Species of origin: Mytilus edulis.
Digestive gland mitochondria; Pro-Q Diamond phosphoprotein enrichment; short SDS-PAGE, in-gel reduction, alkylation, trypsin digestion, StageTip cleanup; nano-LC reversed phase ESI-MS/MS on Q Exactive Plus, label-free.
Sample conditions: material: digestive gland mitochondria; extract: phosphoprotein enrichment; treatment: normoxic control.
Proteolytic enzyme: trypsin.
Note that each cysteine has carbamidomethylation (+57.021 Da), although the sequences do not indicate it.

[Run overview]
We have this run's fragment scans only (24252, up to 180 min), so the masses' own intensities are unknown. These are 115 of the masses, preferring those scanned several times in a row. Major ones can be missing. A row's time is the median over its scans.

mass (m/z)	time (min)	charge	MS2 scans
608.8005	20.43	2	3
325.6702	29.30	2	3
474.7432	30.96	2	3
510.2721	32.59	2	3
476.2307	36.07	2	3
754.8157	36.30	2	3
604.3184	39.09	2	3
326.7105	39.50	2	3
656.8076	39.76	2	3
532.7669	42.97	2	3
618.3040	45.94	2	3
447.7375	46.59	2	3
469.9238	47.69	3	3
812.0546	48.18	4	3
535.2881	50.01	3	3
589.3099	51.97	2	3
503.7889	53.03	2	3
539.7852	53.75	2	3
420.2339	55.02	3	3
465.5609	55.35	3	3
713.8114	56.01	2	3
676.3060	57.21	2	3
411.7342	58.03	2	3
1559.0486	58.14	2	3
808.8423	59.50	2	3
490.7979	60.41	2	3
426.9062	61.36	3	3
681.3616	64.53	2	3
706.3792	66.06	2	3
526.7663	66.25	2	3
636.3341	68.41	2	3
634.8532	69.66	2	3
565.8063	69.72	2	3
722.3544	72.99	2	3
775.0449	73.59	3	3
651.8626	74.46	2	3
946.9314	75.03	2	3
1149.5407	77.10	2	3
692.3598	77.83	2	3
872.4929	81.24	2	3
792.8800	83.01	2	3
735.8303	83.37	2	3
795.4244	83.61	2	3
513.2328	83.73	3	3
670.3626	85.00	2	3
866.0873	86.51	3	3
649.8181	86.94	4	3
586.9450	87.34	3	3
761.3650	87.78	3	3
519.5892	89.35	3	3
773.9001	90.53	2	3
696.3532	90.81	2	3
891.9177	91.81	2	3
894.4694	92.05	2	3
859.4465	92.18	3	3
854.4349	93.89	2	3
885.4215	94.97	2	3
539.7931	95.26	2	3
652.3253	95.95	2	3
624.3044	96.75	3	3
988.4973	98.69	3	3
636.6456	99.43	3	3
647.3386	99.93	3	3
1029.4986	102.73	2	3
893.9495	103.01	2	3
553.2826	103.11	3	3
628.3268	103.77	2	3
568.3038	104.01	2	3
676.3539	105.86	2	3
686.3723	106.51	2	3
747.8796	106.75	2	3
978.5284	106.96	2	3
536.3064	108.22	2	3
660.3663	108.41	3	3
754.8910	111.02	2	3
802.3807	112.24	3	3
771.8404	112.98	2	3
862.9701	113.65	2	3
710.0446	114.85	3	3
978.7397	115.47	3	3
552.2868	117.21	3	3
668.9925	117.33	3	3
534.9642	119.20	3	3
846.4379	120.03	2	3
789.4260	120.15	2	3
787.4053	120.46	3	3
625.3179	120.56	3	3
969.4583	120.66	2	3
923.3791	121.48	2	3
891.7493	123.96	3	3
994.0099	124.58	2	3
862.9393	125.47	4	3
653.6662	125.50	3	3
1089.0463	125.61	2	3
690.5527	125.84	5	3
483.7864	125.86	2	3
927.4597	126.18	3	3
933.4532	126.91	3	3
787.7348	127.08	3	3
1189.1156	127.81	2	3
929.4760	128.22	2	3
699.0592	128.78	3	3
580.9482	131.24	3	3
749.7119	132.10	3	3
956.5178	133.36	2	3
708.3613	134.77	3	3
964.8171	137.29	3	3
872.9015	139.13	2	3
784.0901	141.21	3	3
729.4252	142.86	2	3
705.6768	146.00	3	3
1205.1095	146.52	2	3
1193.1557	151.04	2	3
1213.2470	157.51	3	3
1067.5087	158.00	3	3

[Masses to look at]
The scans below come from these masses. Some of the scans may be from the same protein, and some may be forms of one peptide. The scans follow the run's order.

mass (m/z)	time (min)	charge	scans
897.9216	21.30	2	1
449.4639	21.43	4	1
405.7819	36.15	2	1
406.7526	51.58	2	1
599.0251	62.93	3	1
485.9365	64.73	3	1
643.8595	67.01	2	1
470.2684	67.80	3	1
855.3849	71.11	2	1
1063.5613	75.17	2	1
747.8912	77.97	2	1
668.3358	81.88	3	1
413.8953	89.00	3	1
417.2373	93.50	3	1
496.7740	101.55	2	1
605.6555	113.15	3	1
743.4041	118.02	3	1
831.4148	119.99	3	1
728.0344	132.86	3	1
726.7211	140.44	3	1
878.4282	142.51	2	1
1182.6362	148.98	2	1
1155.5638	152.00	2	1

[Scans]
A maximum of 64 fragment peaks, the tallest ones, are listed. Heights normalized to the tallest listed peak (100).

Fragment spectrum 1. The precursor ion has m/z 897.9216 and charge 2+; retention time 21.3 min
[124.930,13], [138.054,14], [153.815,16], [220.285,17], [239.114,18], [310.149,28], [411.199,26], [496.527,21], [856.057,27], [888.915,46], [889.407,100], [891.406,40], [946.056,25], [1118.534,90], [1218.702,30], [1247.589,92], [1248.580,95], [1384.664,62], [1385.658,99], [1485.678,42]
Interpreted peaks:
ion	m/z
y8	891.406
y10	1118.534
y11	1247.589
y12	1384.664
y13	1485.678
b3	310.149
b4	411.199
p-H2O²⁺	888.915
p-NH3²⁺	889.407
internal TH	239.114
y12 M+1	1385.658
Candidate: ATHTHENIETAAENTR 0.90

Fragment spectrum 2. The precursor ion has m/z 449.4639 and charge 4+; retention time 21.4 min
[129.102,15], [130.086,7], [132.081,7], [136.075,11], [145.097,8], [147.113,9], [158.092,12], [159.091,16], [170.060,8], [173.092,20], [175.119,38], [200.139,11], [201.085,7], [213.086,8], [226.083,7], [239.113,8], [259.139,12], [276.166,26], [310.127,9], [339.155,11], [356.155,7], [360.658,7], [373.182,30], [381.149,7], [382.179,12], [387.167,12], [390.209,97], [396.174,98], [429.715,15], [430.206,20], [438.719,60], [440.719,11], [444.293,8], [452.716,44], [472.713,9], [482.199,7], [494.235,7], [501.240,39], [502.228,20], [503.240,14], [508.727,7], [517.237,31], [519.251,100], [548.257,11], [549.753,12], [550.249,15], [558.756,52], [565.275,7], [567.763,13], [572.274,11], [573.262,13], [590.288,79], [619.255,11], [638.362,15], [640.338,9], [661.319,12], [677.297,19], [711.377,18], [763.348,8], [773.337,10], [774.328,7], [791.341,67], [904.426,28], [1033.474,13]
Interpreted peaks:
ion	m/z
y1	175.119
y2	276.166
y3	390.209
y4	519.251
y5	590.288
y6	661.319
b2	173.092
b5	548.257
b6	677.297
b6²⁺	339.155
b7	791.341
b7²⁺	396.174
b8	904.426
b8²⁺	452.716
b9	1033.474
b9²⁺	517.237
b10²⁺	567.763
y1-NH3	158.092
y2-NH3	259.139
y3-NH3	373.182
y4-H2O	501.240
y4-NH3	502.228
y5-H2O	572.274
y5-NH3	573.262
y9-NH3²⁺	494.235
b7-H2O	773.337
b7-H2O²⁺	387.167
b9-NH3²⁺	508.727
b10-H2O²⁺	558.756
a2	145.097
a7	763.348
internal AE	201.085
internal TH	239.113
internal HEN	381.149
internal THEN	482.199
Candidate: ATHTHENIETAAENTR 0.99

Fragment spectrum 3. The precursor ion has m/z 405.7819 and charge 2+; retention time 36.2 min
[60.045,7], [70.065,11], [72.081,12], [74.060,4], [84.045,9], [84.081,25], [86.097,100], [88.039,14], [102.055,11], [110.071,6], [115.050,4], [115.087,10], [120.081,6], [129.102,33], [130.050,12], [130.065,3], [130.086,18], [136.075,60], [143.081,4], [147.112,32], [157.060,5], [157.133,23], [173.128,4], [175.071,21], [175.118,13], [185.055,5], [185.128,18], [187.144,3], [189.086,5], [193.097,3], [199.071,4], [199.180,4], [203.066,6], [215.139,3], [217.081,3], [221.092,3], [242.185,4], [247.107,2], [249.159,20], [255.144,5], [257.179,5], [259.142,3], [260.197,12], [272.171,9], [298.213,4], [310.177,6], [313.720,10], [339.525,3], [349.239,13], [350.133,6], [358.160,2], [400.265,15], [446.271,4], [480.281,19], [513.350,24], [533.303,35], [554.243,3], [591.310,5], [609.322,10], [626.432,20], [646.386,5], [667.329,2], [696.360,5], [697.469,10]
Interpreted peaks:
ion	m/z
y1	175.118
y2	272.171
y3	400.265
y4	513.350
y4²⁺	257.179
y5	626.432
y5²⁺	313.720
y6	697.469
y6²⁺	349.239
b2	185.128
b3	298.213
y2-NH3	255.144
a2	157.133
Imm-P	70.065
Imm-K-NH3	84.081
Imm-L/I	86.097
Candidate: LALLKPR 0.99

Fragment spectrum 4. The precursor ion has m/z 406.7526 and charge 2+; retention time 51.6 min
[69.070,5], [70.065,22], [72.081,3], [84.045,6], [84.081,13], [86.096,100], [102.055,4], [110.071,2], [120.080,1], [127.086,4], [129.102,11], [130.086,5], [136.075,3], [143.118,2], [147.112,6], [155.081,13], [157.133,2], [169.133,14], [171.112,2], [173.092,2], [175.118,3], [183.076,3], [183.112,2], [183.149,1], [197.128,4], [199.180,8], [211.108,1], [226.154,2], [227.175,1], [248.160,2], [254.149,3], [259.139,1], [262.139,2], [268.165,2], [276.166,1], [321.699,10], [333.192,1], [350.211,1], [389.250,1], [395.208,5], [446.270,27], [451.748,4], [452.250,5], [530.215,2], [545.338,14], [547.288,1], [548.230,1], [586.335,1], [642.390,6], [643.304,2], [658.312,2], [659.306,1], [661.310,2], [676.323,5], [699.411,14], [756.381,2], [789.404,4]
Interpreted peaks:
ion	m/z
y1	175.118
y2	276.166
y3	389.250
y4	446.270
y5	545.338
y6	642.390
y6²⁺	321.699
y7	699.411
y7²⁺	350.211
b2	171.112
b3	268.165
y2-NH3	259.139
a2	143.118
internal GP-CO	127.086
internal GP	155.081
internal PV-CO	169.133
internal PV	197.128
internal GPV	254.149
Imm-P	70.065
Imm-V	72.081
Imm-L/I	86.096
Candidate: IGPVGLTR 0.99

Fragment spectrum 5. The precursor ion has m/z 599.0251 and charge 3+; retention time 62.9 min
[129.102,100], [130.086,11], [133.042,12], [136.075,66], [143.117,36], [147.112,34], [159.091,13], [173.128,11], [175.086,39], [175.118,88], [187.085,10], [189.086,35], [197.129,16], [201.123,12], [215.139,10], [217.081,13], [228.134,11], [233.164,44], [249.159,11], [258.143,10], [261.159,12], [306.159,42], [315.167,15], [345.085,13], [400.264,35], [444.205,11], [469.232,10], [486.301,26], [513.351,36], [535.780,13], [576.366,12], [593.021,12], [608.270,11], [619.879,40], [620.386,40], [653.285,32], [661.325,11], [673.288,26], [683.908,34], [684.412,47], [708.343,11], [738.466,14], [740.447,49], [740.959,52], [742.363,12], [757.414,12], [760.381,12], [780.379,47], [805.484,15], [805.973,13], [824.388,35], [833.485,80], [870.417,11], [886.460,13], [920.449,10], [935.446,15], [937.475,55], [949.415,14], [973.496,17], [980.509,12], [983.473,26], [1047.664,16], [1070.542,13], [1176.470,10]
Interpreted peaks:
ion	m/z
y1	175.118
y4	486.301
y10²⁺	576.366
y11²⁺	619.879
y12²⁺	683.908
y13²⁺	740.447
y15²⁺	833.485
b3	315.167
y6-NH3	738.466
y9-NH3	1047.664
p-NH3³⁺	593.021
y12²⁺ M+1	684.412
Candidate: KGELQSSPVLIRPTLR picked at isotope +1 0.90

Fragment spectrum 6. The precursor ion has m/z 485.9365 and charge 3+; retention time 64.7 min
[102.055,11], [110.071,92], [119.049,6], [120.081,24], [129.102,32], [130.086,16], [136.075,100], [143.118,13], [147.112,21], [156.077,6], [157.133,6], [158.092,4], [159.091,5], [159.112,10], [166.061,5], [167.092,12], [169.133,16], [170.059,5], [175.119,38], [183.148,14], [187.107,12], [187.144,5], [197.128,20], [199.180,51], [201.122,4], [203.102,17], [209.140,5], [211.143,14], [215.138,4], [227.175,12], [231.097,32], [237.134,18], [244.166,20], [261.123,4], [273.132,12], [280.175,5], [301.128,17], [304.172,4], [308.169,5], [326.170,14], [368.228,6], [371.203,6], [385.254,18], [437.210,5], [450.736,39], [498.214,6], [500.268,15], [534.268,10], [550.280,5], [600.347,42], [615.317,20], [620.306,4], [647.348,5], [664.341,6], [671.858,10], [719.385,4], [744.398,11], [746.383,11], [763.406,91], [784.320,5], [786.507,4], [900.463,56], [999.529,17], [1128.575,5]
Interpreted peaks:
ion	m/z
y1	175.119
y3	385.254
y5	600.347
y6	763.406
y7	900.463
y7²⁺	450.736
y8	999.529
y8²⁺	500.268
y9	1128.575
y10²⁺	615.317
y11²⁺	671.858
b2	227.175
y1-NH3	158.092
y3-NH3	368.228
y6-NH3	746.383
a2	199.180
internal PL-CO	183.148
internal LT-CO	187.144
internal LT-H2O	197.128
internal TE-CO	203.102
internal VH-CO	209.140
internal PL	211.143
internal LT	215.138
internal TE	231.097
internal VH	237.134
internal HY-CO	273.132
internal HY	301.128
Imm-E	102.055
Imm-H	110.071
Imm-Y	136.075
Candidate: ILTEVHYNTPLR 0.99

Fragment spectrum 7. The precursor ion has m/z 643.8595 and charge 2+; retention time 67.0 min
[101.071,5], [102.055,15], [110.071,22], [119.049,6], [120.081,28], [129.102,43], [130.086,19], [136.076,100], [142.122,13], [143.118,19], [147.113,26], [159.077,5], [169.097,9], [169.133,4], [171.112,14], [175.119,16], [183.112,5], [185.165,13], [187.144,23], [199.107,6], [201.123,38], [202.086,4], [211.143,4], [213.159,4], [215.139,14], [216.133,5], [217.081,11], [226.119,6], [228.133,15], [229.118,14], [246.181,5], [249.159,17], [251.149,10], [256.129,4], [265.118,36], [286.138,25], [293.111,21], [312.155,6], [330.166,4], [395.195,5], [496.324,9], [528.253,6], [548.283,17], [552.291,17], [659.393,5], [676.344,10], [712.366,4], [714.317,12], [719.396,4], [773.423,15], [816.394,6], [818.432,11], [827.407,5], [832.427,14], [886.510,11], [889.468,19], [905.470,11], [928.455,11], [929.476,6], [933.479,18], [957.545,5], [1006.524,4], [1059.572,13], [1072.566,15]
Interpreted peaks:
ion	m/z
y1	147.113
y2	246.181
y4	496.324
y5	659.393
y6	773.423
y7	886.510
y8	957.545
y9	1072.566
b2	215.139
b3	330.166
b8	928.455
y1-H2O	129.102
y1-NH3	130.086
b3-H2O	312.155
a2	187.144
internal LNYH	528.253
Imm-H	110.071
Imm-Y	136.076
Candidate: LTDALNYHLVK 0.99

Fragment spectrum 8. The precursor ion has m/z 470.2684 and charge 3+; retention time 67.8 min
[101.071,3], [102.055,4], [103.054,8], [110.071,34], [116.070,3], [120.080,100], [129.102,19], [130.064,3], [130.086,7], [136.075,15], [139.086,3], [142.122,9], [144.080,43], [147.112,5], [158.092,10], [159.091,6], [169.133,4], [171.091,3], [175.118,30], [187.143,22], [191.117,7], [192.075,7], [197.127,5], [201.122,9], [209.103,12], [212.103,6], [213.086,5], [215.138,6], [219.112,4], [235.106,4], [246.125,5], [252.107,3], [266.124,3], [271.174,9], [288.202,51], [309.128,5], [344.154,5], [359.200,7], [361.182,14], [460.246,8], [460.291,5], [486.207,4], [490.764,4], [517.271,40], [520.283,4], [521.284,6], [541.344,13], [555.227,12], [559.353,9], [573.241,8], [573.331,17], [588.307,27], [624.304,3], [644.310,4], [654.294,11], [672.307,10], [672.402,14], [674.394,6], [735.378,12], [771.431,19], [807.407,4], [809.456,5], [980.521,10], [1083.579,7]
Interpreted peaks:
ion	m/z
y1	175.118
y2	288.202
y4	460.246
y5	573.331
y6	672.402
y7	809.456
y9	980.521
y9²⁺	490.764
b2	215.138
y1-NH3	158.092
y2-NH3	271.174
b2-H2O	197.127
a2	187.143
internal GNH	309.128
Imm-H	110.071
Candidate: ITTIGNHVIGDLR 0.99

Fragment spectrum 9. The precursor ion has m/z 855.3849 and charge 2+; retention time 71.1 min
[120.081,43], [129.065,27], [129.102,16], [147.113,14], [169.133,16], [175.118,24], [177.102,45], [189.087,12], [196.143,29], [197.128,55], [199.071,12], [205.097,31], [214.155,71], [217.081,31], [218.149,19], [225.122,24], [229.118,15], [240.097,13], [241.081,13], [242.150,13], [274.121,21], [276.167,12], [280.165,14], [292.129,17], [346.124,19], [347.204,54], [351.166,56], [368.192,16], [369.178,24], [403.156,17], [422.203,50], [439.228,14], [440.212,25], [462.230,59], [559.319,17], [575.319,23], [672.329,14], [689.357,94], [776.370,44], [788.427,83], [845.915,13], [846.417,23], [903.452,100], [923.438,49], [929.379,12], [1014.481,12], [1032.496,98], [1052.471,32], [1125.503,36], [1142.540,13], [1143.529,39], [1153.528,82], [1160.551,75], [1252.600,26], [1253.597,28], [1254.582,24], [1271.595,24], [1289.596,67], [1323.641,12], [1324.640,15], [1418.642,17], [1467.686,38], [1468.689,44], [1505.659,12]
Interpreted peaks:
ion	m/z
y1	175.118
y2	276.167
y3	347.204
y4	462.230
y5	575.319
y6	689.357
y7	788.427
y8	903.452
y9	1032.496
y10	1160.551
y11	1289.596
y12	1418.642
y13	1505.659
b2	205.097
b3	292.129
y6-NH3	672.329
y9-H2O	1014.481
y10-H2O	1142.540
y10-NH3	1143.529
y11-H2O	1271.595
b3-H2O	274.121
a2	177.102
internal SE-CO	189.087
internal SE-H2O	199.071
internal SE	217.081
internal ID	229.118
internal SEE	346.124
Imm-F	120.081
Candidate: GFSEEQEDVNIDATR 0.99

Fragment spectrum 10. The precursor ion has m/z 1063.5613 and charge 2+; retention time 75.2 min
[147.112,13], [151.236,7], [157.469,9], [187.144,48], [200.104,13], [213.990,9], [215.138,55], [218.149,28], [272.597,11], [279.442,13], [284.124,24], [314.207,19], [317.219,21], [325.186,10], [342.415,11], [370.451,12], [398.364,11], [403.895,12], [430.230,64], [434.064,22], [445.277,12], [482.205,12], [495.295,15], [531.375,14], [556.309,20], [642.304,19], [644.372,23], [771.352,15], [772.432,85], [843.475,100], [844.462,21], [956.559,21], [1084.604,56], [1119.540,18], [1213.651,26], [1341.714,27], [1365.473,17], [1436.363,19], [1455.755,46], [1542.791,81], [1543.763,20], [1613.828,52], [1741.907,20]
Interpreted peaks:
ion	m/z
y1	147.112
y3	317.219
y4	445.277
y6	644.372
y8	772.432
y9	843.475
y10	956.559
y11	1084.604
y12	1213.651
y13	1341.714
y14	1455.755
y15	1542.791
y16	1613.828
b2	215.138
b3	314.207
y5-NH3	556.309
b6-H2O	495.295
a2	187.144
internal AQ	200.104
Candidate: TLVAGAASNQEQLAGAAQQAVK 0.99

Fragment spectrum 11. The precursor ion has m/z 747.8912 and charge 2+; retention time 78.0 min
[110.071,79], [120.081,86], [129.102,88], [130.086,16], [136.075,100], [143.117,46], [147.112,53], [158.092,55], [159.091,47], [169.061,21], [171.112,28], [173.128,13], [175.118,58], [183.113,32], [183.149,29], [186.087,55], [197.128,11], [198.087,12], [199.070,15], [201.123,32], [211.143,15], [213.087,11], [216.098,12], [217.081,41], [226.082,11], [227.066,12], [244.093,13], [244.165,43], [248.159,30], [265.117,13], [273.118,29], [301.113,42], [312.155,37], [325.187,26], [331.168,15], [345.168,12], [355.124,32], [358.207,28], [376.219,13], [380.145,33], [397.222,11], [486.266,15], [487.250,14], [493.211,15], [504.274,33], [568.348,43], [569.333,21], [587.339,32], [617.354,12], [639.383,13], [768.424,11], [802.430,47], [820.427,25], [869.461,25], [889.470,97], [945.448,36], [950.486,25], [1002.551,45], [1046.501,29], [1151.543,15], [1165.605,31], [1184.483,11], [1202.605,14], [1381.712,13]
Interpreted peaks:
ion	m/z
y1	147.112
y2	248.159
y3	376.219
y4	504.274
y5	617.354
y7	802.430
y8	889.470
y9	1002.551
y10	1165.605
y12	1381.712
b2	201.123
y1-H2O	129.102
y1-NH3	130.086
y3-H2O	358.207
y4-H2O	486.266
y4-NH3	487.250
b2-H2O	183.113
b3-H2O	312.155
a2	173.128
internal SNA	273.118
internal SEY	380.145
Imm-Y	136.075
Candidate: LSEYLSNAIQQTK 0.99

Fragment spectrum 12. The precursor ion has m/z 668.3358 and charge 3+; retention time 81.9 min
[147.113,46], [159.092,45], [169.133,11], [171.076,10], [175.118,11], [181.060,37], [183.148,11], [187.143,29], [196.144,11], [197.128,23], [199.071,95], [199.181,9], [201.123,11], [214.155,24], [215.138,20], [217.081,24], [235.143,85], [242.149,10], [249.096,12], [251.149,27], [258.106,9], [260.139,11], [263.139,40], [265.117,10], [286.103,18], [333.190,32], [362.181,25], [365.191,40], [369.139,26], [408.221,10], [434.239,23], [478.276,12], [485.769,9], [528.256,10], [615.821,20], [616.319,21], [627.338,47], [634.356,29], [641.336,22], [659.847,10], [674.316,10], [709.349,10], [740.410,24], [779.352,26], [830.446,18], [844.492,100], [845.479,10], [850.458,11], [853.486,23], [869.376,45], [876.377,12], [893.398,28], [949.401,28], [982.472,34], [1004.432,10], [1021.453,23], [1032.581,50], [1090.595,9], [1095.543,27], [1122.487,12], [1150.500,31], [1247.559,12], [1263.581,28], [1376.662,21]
Interpreted peaks:
ion	m/z
y1	147.113
y2	333.190
y3	434.239
y6	779.352
y7	893.398
y8	1021.453
y9	1150.500
y10	1263.581
y11	1376.662
b2	263.139
b6	740.410
b7	853.486
y5-H2O	674.316
y7-NH3	876.377
y8-NH3	1004.432
a2	235.143
internal VQH	365.191
internal VQHL	478.276
internal YVQH	528.256
Imm-W	159.092
Candidate: VYVQHLLEQNSEETWK 0.99

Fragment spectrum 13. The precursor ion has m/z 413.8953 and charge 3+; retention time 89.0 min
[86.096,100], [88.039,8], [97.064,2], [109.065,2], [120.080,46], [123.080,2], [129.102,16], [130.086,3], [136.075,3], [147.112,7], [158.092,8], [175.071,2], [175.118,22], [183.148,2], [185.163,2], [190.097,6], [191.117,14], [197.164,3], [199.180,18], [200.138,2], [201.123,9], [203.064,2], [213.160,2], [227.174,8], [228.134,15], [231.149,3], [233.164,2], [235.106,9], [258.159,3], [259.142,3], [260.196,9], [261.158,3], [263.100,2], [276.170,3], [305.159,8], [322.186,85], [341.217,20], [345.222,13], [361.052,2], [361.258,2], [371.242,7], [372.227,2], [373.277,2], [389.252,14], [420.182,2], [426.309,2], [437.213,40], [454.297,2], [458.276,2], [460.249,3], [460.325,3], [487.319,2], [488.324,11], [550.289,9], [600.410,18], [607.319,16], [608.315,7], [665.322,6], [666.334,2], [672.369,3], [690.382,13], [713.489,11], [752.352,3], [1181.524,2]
Interpreted peaks:
ion	m/z
y1	175.118
y2	322.186
y3	437.213
y4	550.289
y5	665.322
y6	752.352
b2	276.170
b3	389.252
b4	488.324
b6	690.382
y1-NH3	158.092
y2-NH3	305.159
y3-NH3	420.182
b2-H2O	258.159
b2-NH3	259.142
b3-H2O	371.242
b3-NH3	372.227
b6-H2O	672.369
a3	361.258
a4	460.325
internal SD-CO	175.071
internal LV-CO	185.163
internal SD	203.064
internal LV	213.160
internal FL-CO	233.164
internal DF-CO	235.106
internal FL	261.158
internal DF	263.100
Imm-L/I	86.096
Imm-D	88.039
Imm-F	120.080
Candidate: KFLVSDIDFR 0.99

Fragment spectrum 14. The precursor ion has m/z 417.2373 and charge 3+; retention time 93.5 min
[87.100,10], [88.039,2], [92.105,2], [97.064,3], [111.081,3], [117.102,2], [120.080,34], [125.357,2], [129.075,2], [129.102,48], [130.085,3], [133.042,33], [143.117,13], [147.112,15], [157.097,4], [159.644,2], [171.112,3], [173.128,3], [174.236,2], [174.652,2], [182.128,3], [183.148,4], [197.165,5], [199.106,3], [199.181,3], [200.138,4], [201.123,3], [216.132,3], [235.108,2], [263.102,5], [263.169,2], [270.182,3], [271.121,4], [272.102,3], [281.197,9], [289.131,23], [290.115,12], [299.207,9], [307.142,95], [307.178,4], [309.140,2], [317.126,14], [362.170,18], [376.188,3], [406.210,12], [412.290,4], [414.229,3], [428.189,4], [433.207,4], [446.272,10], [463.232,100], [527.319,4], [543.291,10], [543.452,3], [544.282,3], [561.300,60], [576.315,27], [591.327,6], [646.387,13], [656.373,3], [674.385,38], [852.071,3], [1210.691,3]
Interpreted peaks:
ion	m/z
y1	147.112
y2	307.142
y3	406.210
y4	463.232
y5	576.315
b2	200.138
b3	299.207
b4	446.272
b5	561.300
b6	674.385
y1-H2O	129.102
y1-NH3	130.085
y2-H2O	289.131
y2-NH3	290.115
b2-H2O	182.128
b3-H2O	281.197
b5-H2O	543.291
b6-H2O	656.373
a6	646.387
internal AV-CO	143.117
internal GV	157.097
internal AV	171.112
internal FD-CO	235.108
internal FD	263.102
internal LGV	270.182
internal GVC	317.126
internal VFD	362.170
internal FDL	376.188
internal AVFD	433.207
Imm-D	88.039
Imm-F	120.080
Imm-C(cam)	133.042
Candidate: KAVFDLLGVCK 0.99

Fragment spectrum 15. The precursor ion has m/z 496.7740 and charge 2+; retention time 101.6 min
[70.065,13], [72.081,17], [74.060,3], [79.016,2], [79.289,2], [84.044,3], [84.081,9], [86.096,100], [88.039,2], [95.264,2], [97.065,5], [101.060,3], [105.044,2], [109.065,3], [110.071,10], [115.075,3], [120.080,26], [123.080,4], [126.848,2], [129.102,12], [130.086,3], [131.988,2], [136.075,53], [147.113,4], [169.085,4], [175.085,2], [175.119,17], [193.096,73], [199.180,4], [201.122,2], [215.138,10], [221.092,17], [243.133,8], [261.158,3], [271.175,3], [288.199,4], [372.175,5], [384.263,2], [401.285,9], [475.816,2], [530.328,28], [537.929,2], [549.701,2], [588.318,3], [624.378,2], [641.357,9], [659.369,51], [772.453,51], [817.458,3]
Interpreted peaks:
ion	m/z
y1	175.119
y2	288.199
y3	401.285
y4	530.328
y5	659.369
y6	772.453
b2	221.092
y2-NH3	271.175
y3-NH3	384.263
y5-H2O	641.357
a2	193.096
internal LE-CO	215.138
internal LE	243.133
internal LEE	372.175
Imm-E-H2O	84.044
Imm-L/I	86.096
Imm-Y	136.075
Candidate: GYLEEILR 0.99

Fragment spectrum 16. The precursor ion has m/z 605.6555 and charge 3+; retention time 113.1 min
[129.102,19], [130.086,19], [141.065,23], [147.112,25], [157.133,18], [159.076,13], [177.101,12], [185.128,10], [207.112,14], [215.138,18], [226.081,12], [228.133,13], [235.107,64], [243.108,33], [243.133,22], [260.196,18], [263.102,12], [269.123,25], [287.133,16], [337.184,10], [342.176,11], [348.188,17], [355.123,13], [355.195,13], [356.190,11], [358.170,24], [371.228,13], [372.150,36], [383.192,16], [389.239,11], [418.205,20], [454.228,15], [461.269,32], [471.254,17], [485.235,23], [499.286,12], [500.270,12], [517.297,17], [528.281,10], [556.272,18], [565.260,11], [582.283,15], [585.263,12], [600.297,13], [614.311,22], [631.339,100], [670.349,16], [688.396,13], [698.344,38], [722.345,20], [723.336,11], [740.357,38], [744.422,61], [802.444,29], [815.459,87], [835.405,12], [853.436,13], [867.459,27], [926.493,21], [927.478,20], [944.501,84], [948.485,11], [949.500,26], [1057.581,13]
Interpreted peaks:
ion	m/z
y1	147.112
y2	260.196
y3	389.239
y4	517.297
y5	631.339
y6	744.422
y7	815.459
y8	944.501
y9	1057.581
b2	159.076
b3	287.133
b4	358.170
b5	471.254
b6	600.297
y1-H2O	129.102
y1-NH3	130.086
y3-H2O	371.228
y4-H2O	499.286
y4-NH3	500.270
y5-NH3	614.311
y8-H2O	926.493
y8-NH3	927.478
b2-H2O	141.065
b3-H2O	269.123
b5-NH3	454.228
b6-H2O	582.283
b8-H2O	740.357
b9-H2O	853.436
internal AL-CO	157.133
internal AL	185.128
internal TI	215.138
internal IN	228.133
internal NQ	243.108
internal LE	243.133
internal INQ	356.190
internal NQE	372.150
internal INQE	485.235
Candidate: GTQALEGTIEAINQEIK 0.99

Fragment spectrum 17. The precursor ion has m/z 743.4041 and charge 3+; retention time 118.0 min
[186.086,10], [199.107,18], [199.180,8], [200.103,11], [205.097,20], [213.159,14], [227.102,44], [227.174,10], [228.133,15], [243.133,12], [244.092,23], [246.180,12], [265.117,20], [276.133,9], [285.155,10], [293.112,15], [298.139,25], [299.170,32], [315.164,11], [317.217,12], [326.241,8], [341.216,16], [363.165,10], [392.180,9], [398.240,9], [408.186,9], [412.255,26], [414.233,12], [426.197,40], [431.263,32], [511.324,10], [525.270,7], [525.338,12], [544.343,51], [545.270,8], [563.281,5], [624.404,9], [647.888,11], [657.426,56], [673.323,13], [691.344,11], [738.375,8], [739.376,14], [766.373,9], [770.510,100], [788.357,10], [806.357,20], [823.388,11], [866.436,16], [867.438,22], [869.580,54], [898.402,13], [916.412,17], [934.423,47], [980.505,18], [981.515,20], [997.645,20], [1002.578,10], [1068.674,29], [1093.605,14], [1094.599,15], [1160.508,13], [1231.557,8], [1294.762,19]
Interpreted peaks:
ion	m/z
y2	246.180
y3	317.217
y4	431.263
y5	544.343
y6	657.426
y7	770.510
y8	869.580
y9	997.645
y10	1068.674
y12	1294.762
y12²⁺	647.888
b2	205.097
b3	276.133
b4	363.165
b6	563.281
b8	691.344
b9	806.357
b10	934.423
b12	1160.508
b13	1231.557
y4-NH3	414.233
b6-H2O	545.270
b8-H2O	673.323
b9-H2O	788.357
b10-H2O	916.412
internal NA	186.086
internal PE-CO	199.107
internal LL-CO	199.180
internal AQ	200.103
internal VL	213.159
internal PE	227.102
internal LL	227.174
internal QV	228.133
internal DQ	244.092
internal NAV	285.155
internal PEA	298.139
internal AQV	299.170
internal VLL	326.241
internal QVL	341.216
internal INAV	398.240
internal AQVL	412.255
internal QPEA	426.197
Candidate: FGASSLGADQPEAQVLLINAVK 0.99

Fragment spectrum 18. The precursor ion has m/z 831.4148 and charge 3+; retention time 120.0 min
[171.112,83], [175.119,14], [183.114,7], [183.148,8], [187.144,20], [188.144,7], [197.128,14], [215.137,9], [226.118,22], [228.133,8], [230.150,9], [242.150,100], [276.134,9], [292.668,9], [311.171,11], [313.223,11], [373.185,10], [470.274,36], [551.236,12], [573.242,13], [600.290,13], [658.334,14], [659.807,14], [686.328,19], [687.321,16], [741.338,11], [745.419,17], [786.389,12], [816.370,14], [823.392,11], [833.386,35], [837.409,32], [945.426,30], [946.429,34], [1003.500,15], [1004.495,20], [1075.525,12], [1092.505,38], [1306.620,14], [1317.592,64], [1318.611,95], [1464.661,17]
Interpreted peaks:
ion	m/z
y6	741.338
y8	945.426
y9	1092.505
y11	1317.592
y12	1464.661
b2	171.112
b3	242.150
y2-H2O	230.150
internal FPQ	373.185
y8 M+1	946.429
Candidate: VAAVSFSNHLFPQFGFNDYTTK picked at isotope +2 0.85

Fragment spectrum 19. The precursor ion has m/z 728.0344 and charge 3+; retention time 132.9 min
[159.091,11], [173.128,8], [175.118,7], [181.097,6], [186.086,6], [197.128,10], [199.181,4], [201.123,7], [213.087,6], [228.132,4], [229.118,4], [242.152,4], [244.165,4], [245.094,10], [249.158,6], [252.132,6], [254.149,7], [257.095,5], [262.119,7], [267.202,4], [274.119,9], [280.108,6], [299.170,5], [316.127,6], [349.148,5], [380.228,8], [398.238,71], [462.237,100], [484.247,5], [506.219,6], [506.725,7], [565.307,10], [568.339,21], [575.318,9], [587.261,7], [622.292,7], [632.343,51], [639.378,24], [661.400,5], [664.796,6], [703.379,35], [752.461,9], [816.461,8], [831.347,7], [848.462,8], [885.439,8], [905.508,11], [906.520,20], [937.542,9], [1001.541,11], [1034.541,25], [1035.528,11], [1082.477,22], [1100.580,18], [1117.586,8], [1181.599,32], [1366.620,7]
Interpreted peaks:
ion	m/z
y4	462.237
y5	575.318
y6	632.343
y7	703.379
y8	816.461
y11	1001.541
b5	587.261
b8²⁺	506.219
b9	1082.477
b13	1366.620
y2-NH3	201.123
y4-CH4SO	398.238
y6-CH4SO	568.339
y7-CH4SO	639.378
y8-CH4SO	752.461
y11-CH4SO	937.542
b7-NH3	831.347
internal GGA	186.086
internal AVG	228.132
internal GGAL	299.170
internal NYA	349.148
b8²⁺ M+1	506.725
Candidate: DKDDIFNYAVGGALAGLPM[Oxidation]AK 0.90

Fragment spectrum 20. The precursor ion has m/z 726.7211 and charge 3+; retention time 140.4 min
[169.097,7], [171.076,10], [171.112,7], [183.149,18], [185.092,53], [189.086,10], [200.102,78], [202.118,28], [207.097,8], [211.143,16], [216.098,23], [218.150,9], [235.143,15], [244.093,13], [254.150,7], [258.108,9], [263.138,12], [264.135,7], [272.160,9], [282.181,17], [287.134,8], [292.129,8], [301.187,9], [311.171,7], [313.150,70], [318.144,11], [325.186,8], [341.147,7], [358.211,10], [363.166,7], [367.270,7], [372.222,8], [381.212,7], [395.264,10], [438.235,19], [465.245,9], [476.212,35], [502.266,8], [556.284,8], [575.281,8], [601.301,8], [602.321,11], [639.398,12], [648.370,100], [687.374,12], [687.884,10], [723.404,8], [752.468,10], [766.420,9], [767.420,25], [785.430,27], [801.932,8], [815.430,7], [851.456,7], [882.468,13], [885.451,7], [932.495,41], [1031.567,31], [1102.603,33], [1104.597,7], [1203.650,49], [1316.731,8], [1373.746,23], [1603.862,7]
Interpreted peaks: no assignments
Candidate: unknown

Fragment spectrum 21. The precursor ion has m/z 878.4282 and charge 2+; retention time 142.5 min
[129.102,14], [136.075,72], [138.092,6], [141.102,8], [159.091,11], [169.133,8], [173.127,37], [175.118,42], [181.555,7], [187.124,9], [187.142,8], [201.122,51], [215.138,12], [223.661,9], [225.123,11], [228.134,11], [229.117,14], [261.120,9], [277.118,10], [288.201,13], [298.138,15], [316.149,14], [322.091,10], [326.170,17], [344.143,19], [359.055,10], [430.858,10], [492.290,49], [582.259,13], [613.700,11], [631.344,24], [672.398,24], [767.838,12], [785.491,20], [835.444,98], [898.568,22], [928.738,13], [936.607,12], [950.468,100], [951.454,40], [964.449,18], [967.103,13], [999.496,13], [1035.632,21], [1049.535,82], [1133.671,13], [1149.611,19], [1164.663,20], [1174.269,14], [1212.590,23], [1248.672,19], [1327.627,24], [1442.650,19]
Interpreted peaks:
ion	m/z
y1	175.118
y2	288.201
y6	631.344
y8	835.444
y9	950.468
y10	1049.535
y11	1212.590
y12	1327.627
y13	1442.650
b2	201.122
a2	173.127
internal LD	229.117
internal LDD	344.143
Imm-Y	136.075
Candidate: SLLDDYVDGFSANAIR 0.99

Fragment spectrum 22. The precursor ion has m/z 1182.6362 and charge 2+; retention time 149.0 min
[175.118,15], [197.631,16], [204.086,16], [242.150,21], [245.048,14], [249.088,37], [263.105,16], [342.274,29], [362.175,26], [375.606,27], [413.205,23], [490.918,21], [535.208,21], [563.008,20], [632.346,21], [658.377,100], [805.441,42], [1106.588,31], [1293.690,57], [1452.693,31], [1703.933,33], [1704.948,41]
Interpreted peaks:
ion	m/z
y6	658.377
y7	805.441
y10	1106.588
y16	1703.933
b2	249.088
b3	362.175
internal LAG	242.150
y16 M+1	1704.948
Candidate: TM[Oxidation]LAGGIGGIALWTSIFPTDVVK picked at isotope +1 0.90

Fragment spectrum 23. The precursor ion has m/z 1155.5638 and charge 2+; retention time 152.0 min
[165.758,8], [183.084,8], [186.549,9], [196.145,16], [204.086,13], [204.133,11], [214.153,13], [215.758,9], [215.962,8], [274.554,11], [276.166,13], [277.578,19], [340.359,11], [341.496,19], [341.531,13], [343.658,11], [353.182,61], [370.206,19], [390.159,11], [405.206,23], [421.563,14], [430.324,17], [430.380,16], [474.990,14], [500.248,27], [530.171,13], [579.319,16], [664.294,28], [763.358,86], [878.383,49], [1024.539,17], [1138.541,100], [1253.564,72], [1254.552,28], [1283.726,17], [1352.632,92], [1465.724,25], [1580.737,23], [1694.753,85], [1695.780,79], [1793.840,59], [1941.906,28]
Interpreted peaks:
ion	m/z
y2	276.166
y3	405.206
y6	664.294
y7	763.358
y8	878.383
y10	1138.541
y11	1253.564
y12	1352.632
y13	1465.724
y14	1580.737
y15	1694.753
y16	1793.840
b3	370.206
b3-NH3	353.182
b4-NH3	500.248
a2	214.153
Candidate: QIQFVNDIVDFLDVGSDETR 0.99

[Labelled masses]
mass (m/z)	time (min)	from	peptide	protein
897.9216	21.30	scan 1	ATHTHENIETAAENTR	TLN (A0A8S3PVA1)
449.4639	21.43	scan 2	ATHTHENIETAAENTR	TLN (A0A8S3PVA1)
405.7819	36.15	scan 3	LALLKPR	TLN (A0A8S3PVA1)
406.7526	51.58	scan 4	IGPVGLTR	SLC25A2_15 (A0A8S3TBP2)
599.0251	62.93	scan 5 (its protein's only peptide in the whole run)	KGELQSSPVLIRPTLR picked at isotope +1	Uncharacterized protein (A0A8S3S0T1) (rests on one peptide)
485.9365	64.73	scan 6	ILTEVHYNTPLR	NADH dehydrogenase [ubiquinone] 1 alpha subcomplex subunit 11 (A0A8S3QDK7)
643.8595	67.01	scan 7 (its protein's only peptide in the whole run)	LTDALNYHLVK	TGFBI (A0A8S3QHE4) (rests on one peptide)
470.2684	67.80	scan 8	ITTIGNHVIGDLR	Uncharacterized protein (A0A8S3PM81)
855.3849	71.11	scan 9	GFSEEQEDVNIDATR	TLN (A0A8S3PVA1)
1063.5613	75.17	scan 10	TLVAGAASNQEQLAGAAQQAVK	TLN (A0A8S3PVA1)
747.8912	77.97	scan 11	LSEYLSNAIQQTK	RUN domain-containing protein 3A,RUN domain-containing protein 3B (A0A8S3SVL1)
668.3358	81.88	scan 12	VYVQHLLEQNSEETWK	NADPH--hemoprotein reductase (A0A8S3V3X2)
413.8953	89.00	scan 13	KFLVSDIDFR	Uncharacterized protein (A0A8S3PM81)
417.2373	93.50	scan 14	KAVFDLLGVCK	TLN (A0A8S3PVA1)
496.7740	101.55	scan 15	GYLEEILR	RUN domain-containing protein 3A,RUN domain-containing protein 3B (A0A8S3SVL1)
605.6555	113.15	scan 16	GTQALEGTIEAINQEIK	TLN (A0A8S3PVA1)
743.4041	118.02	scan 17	FGASSLGADQPEAQVLLINAVK	TLN (A0A8S3PVA1)
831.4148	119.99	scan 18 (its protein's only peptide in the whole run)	VAAVSFSNHLFPQFGFNDYTTK picked at isotope +2	COL6A (A0A8S3URJ1) (rests on one peptide)
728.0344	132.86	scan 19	DKDDIFNYAVGGALAGLPM[Oxidation]AK	NADH dehydrogenase [ubiquinone] 1 alpha subcomplex subunit 11 (A0A8S3QDK7)
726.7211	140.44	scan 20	unknown	-
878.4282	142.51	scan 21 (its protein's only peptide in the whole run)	SLLDDYVDGFSANAIR	Argininosuccinate synthase (A0A8S3REV9) (rests on one peptide)
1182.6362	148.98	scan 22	TM[Oxidation]LAGGIGGIALWTSIFPTDVVK picked at isotope +1	SLC25A2_15 (A0A8S3TBP2)
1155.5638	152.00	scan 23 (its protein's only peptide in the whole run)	QIQFVNDIVDFLDVGSDETR	COL6A (A0A8S3URJ1) (rests on one peptide)

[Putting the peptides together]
- Scans 1, 2, 3, 9, 10, 14, 16 and 17: 7 peptides of TLN (MEDL_3170, A0A8S3PVA1). These scans cover residues 173-188, 416-437, 448-469, 526-542, 594-604, 723-729 and 882-896 of its 944 residues.
- Scans 4 and 22: 2 peptides of SLC25A2_15 (MEDL_43792, A0A8S3TBP2). These scans cover residues 184-191 and 246-268 of its 337 residues.
- Scans 6 and 19: 2 peptides of NADH dehydrogenase [ubiquinone] 1 alpha subcomplex subunit 11 (MEDL_8582, A0A8S3QDK7). These scans cover residues 22-33 and 115-135 of its 197 residues.
- Scans 8 and 13: 2 peptides of Uncharacterized protein (MEDL_405, A0A8S3PM81). These scans cover residues 98-110 and 352-361 of its 1079 residues.
- Scans 11 and 15: 2 peptides of RUN domain-containing protein 3A,RUN domain-containing protein 3B (MEDL_37965, A0A8S3SVL1). These scans cover residues 123-135 and 247-254 of its 622 residues.
- Scans 18 and 23: 2 peptides of COL6A (MEDL_55952, A0A8S3URJ1). These scans cover residues 36-77 of its 423 residues.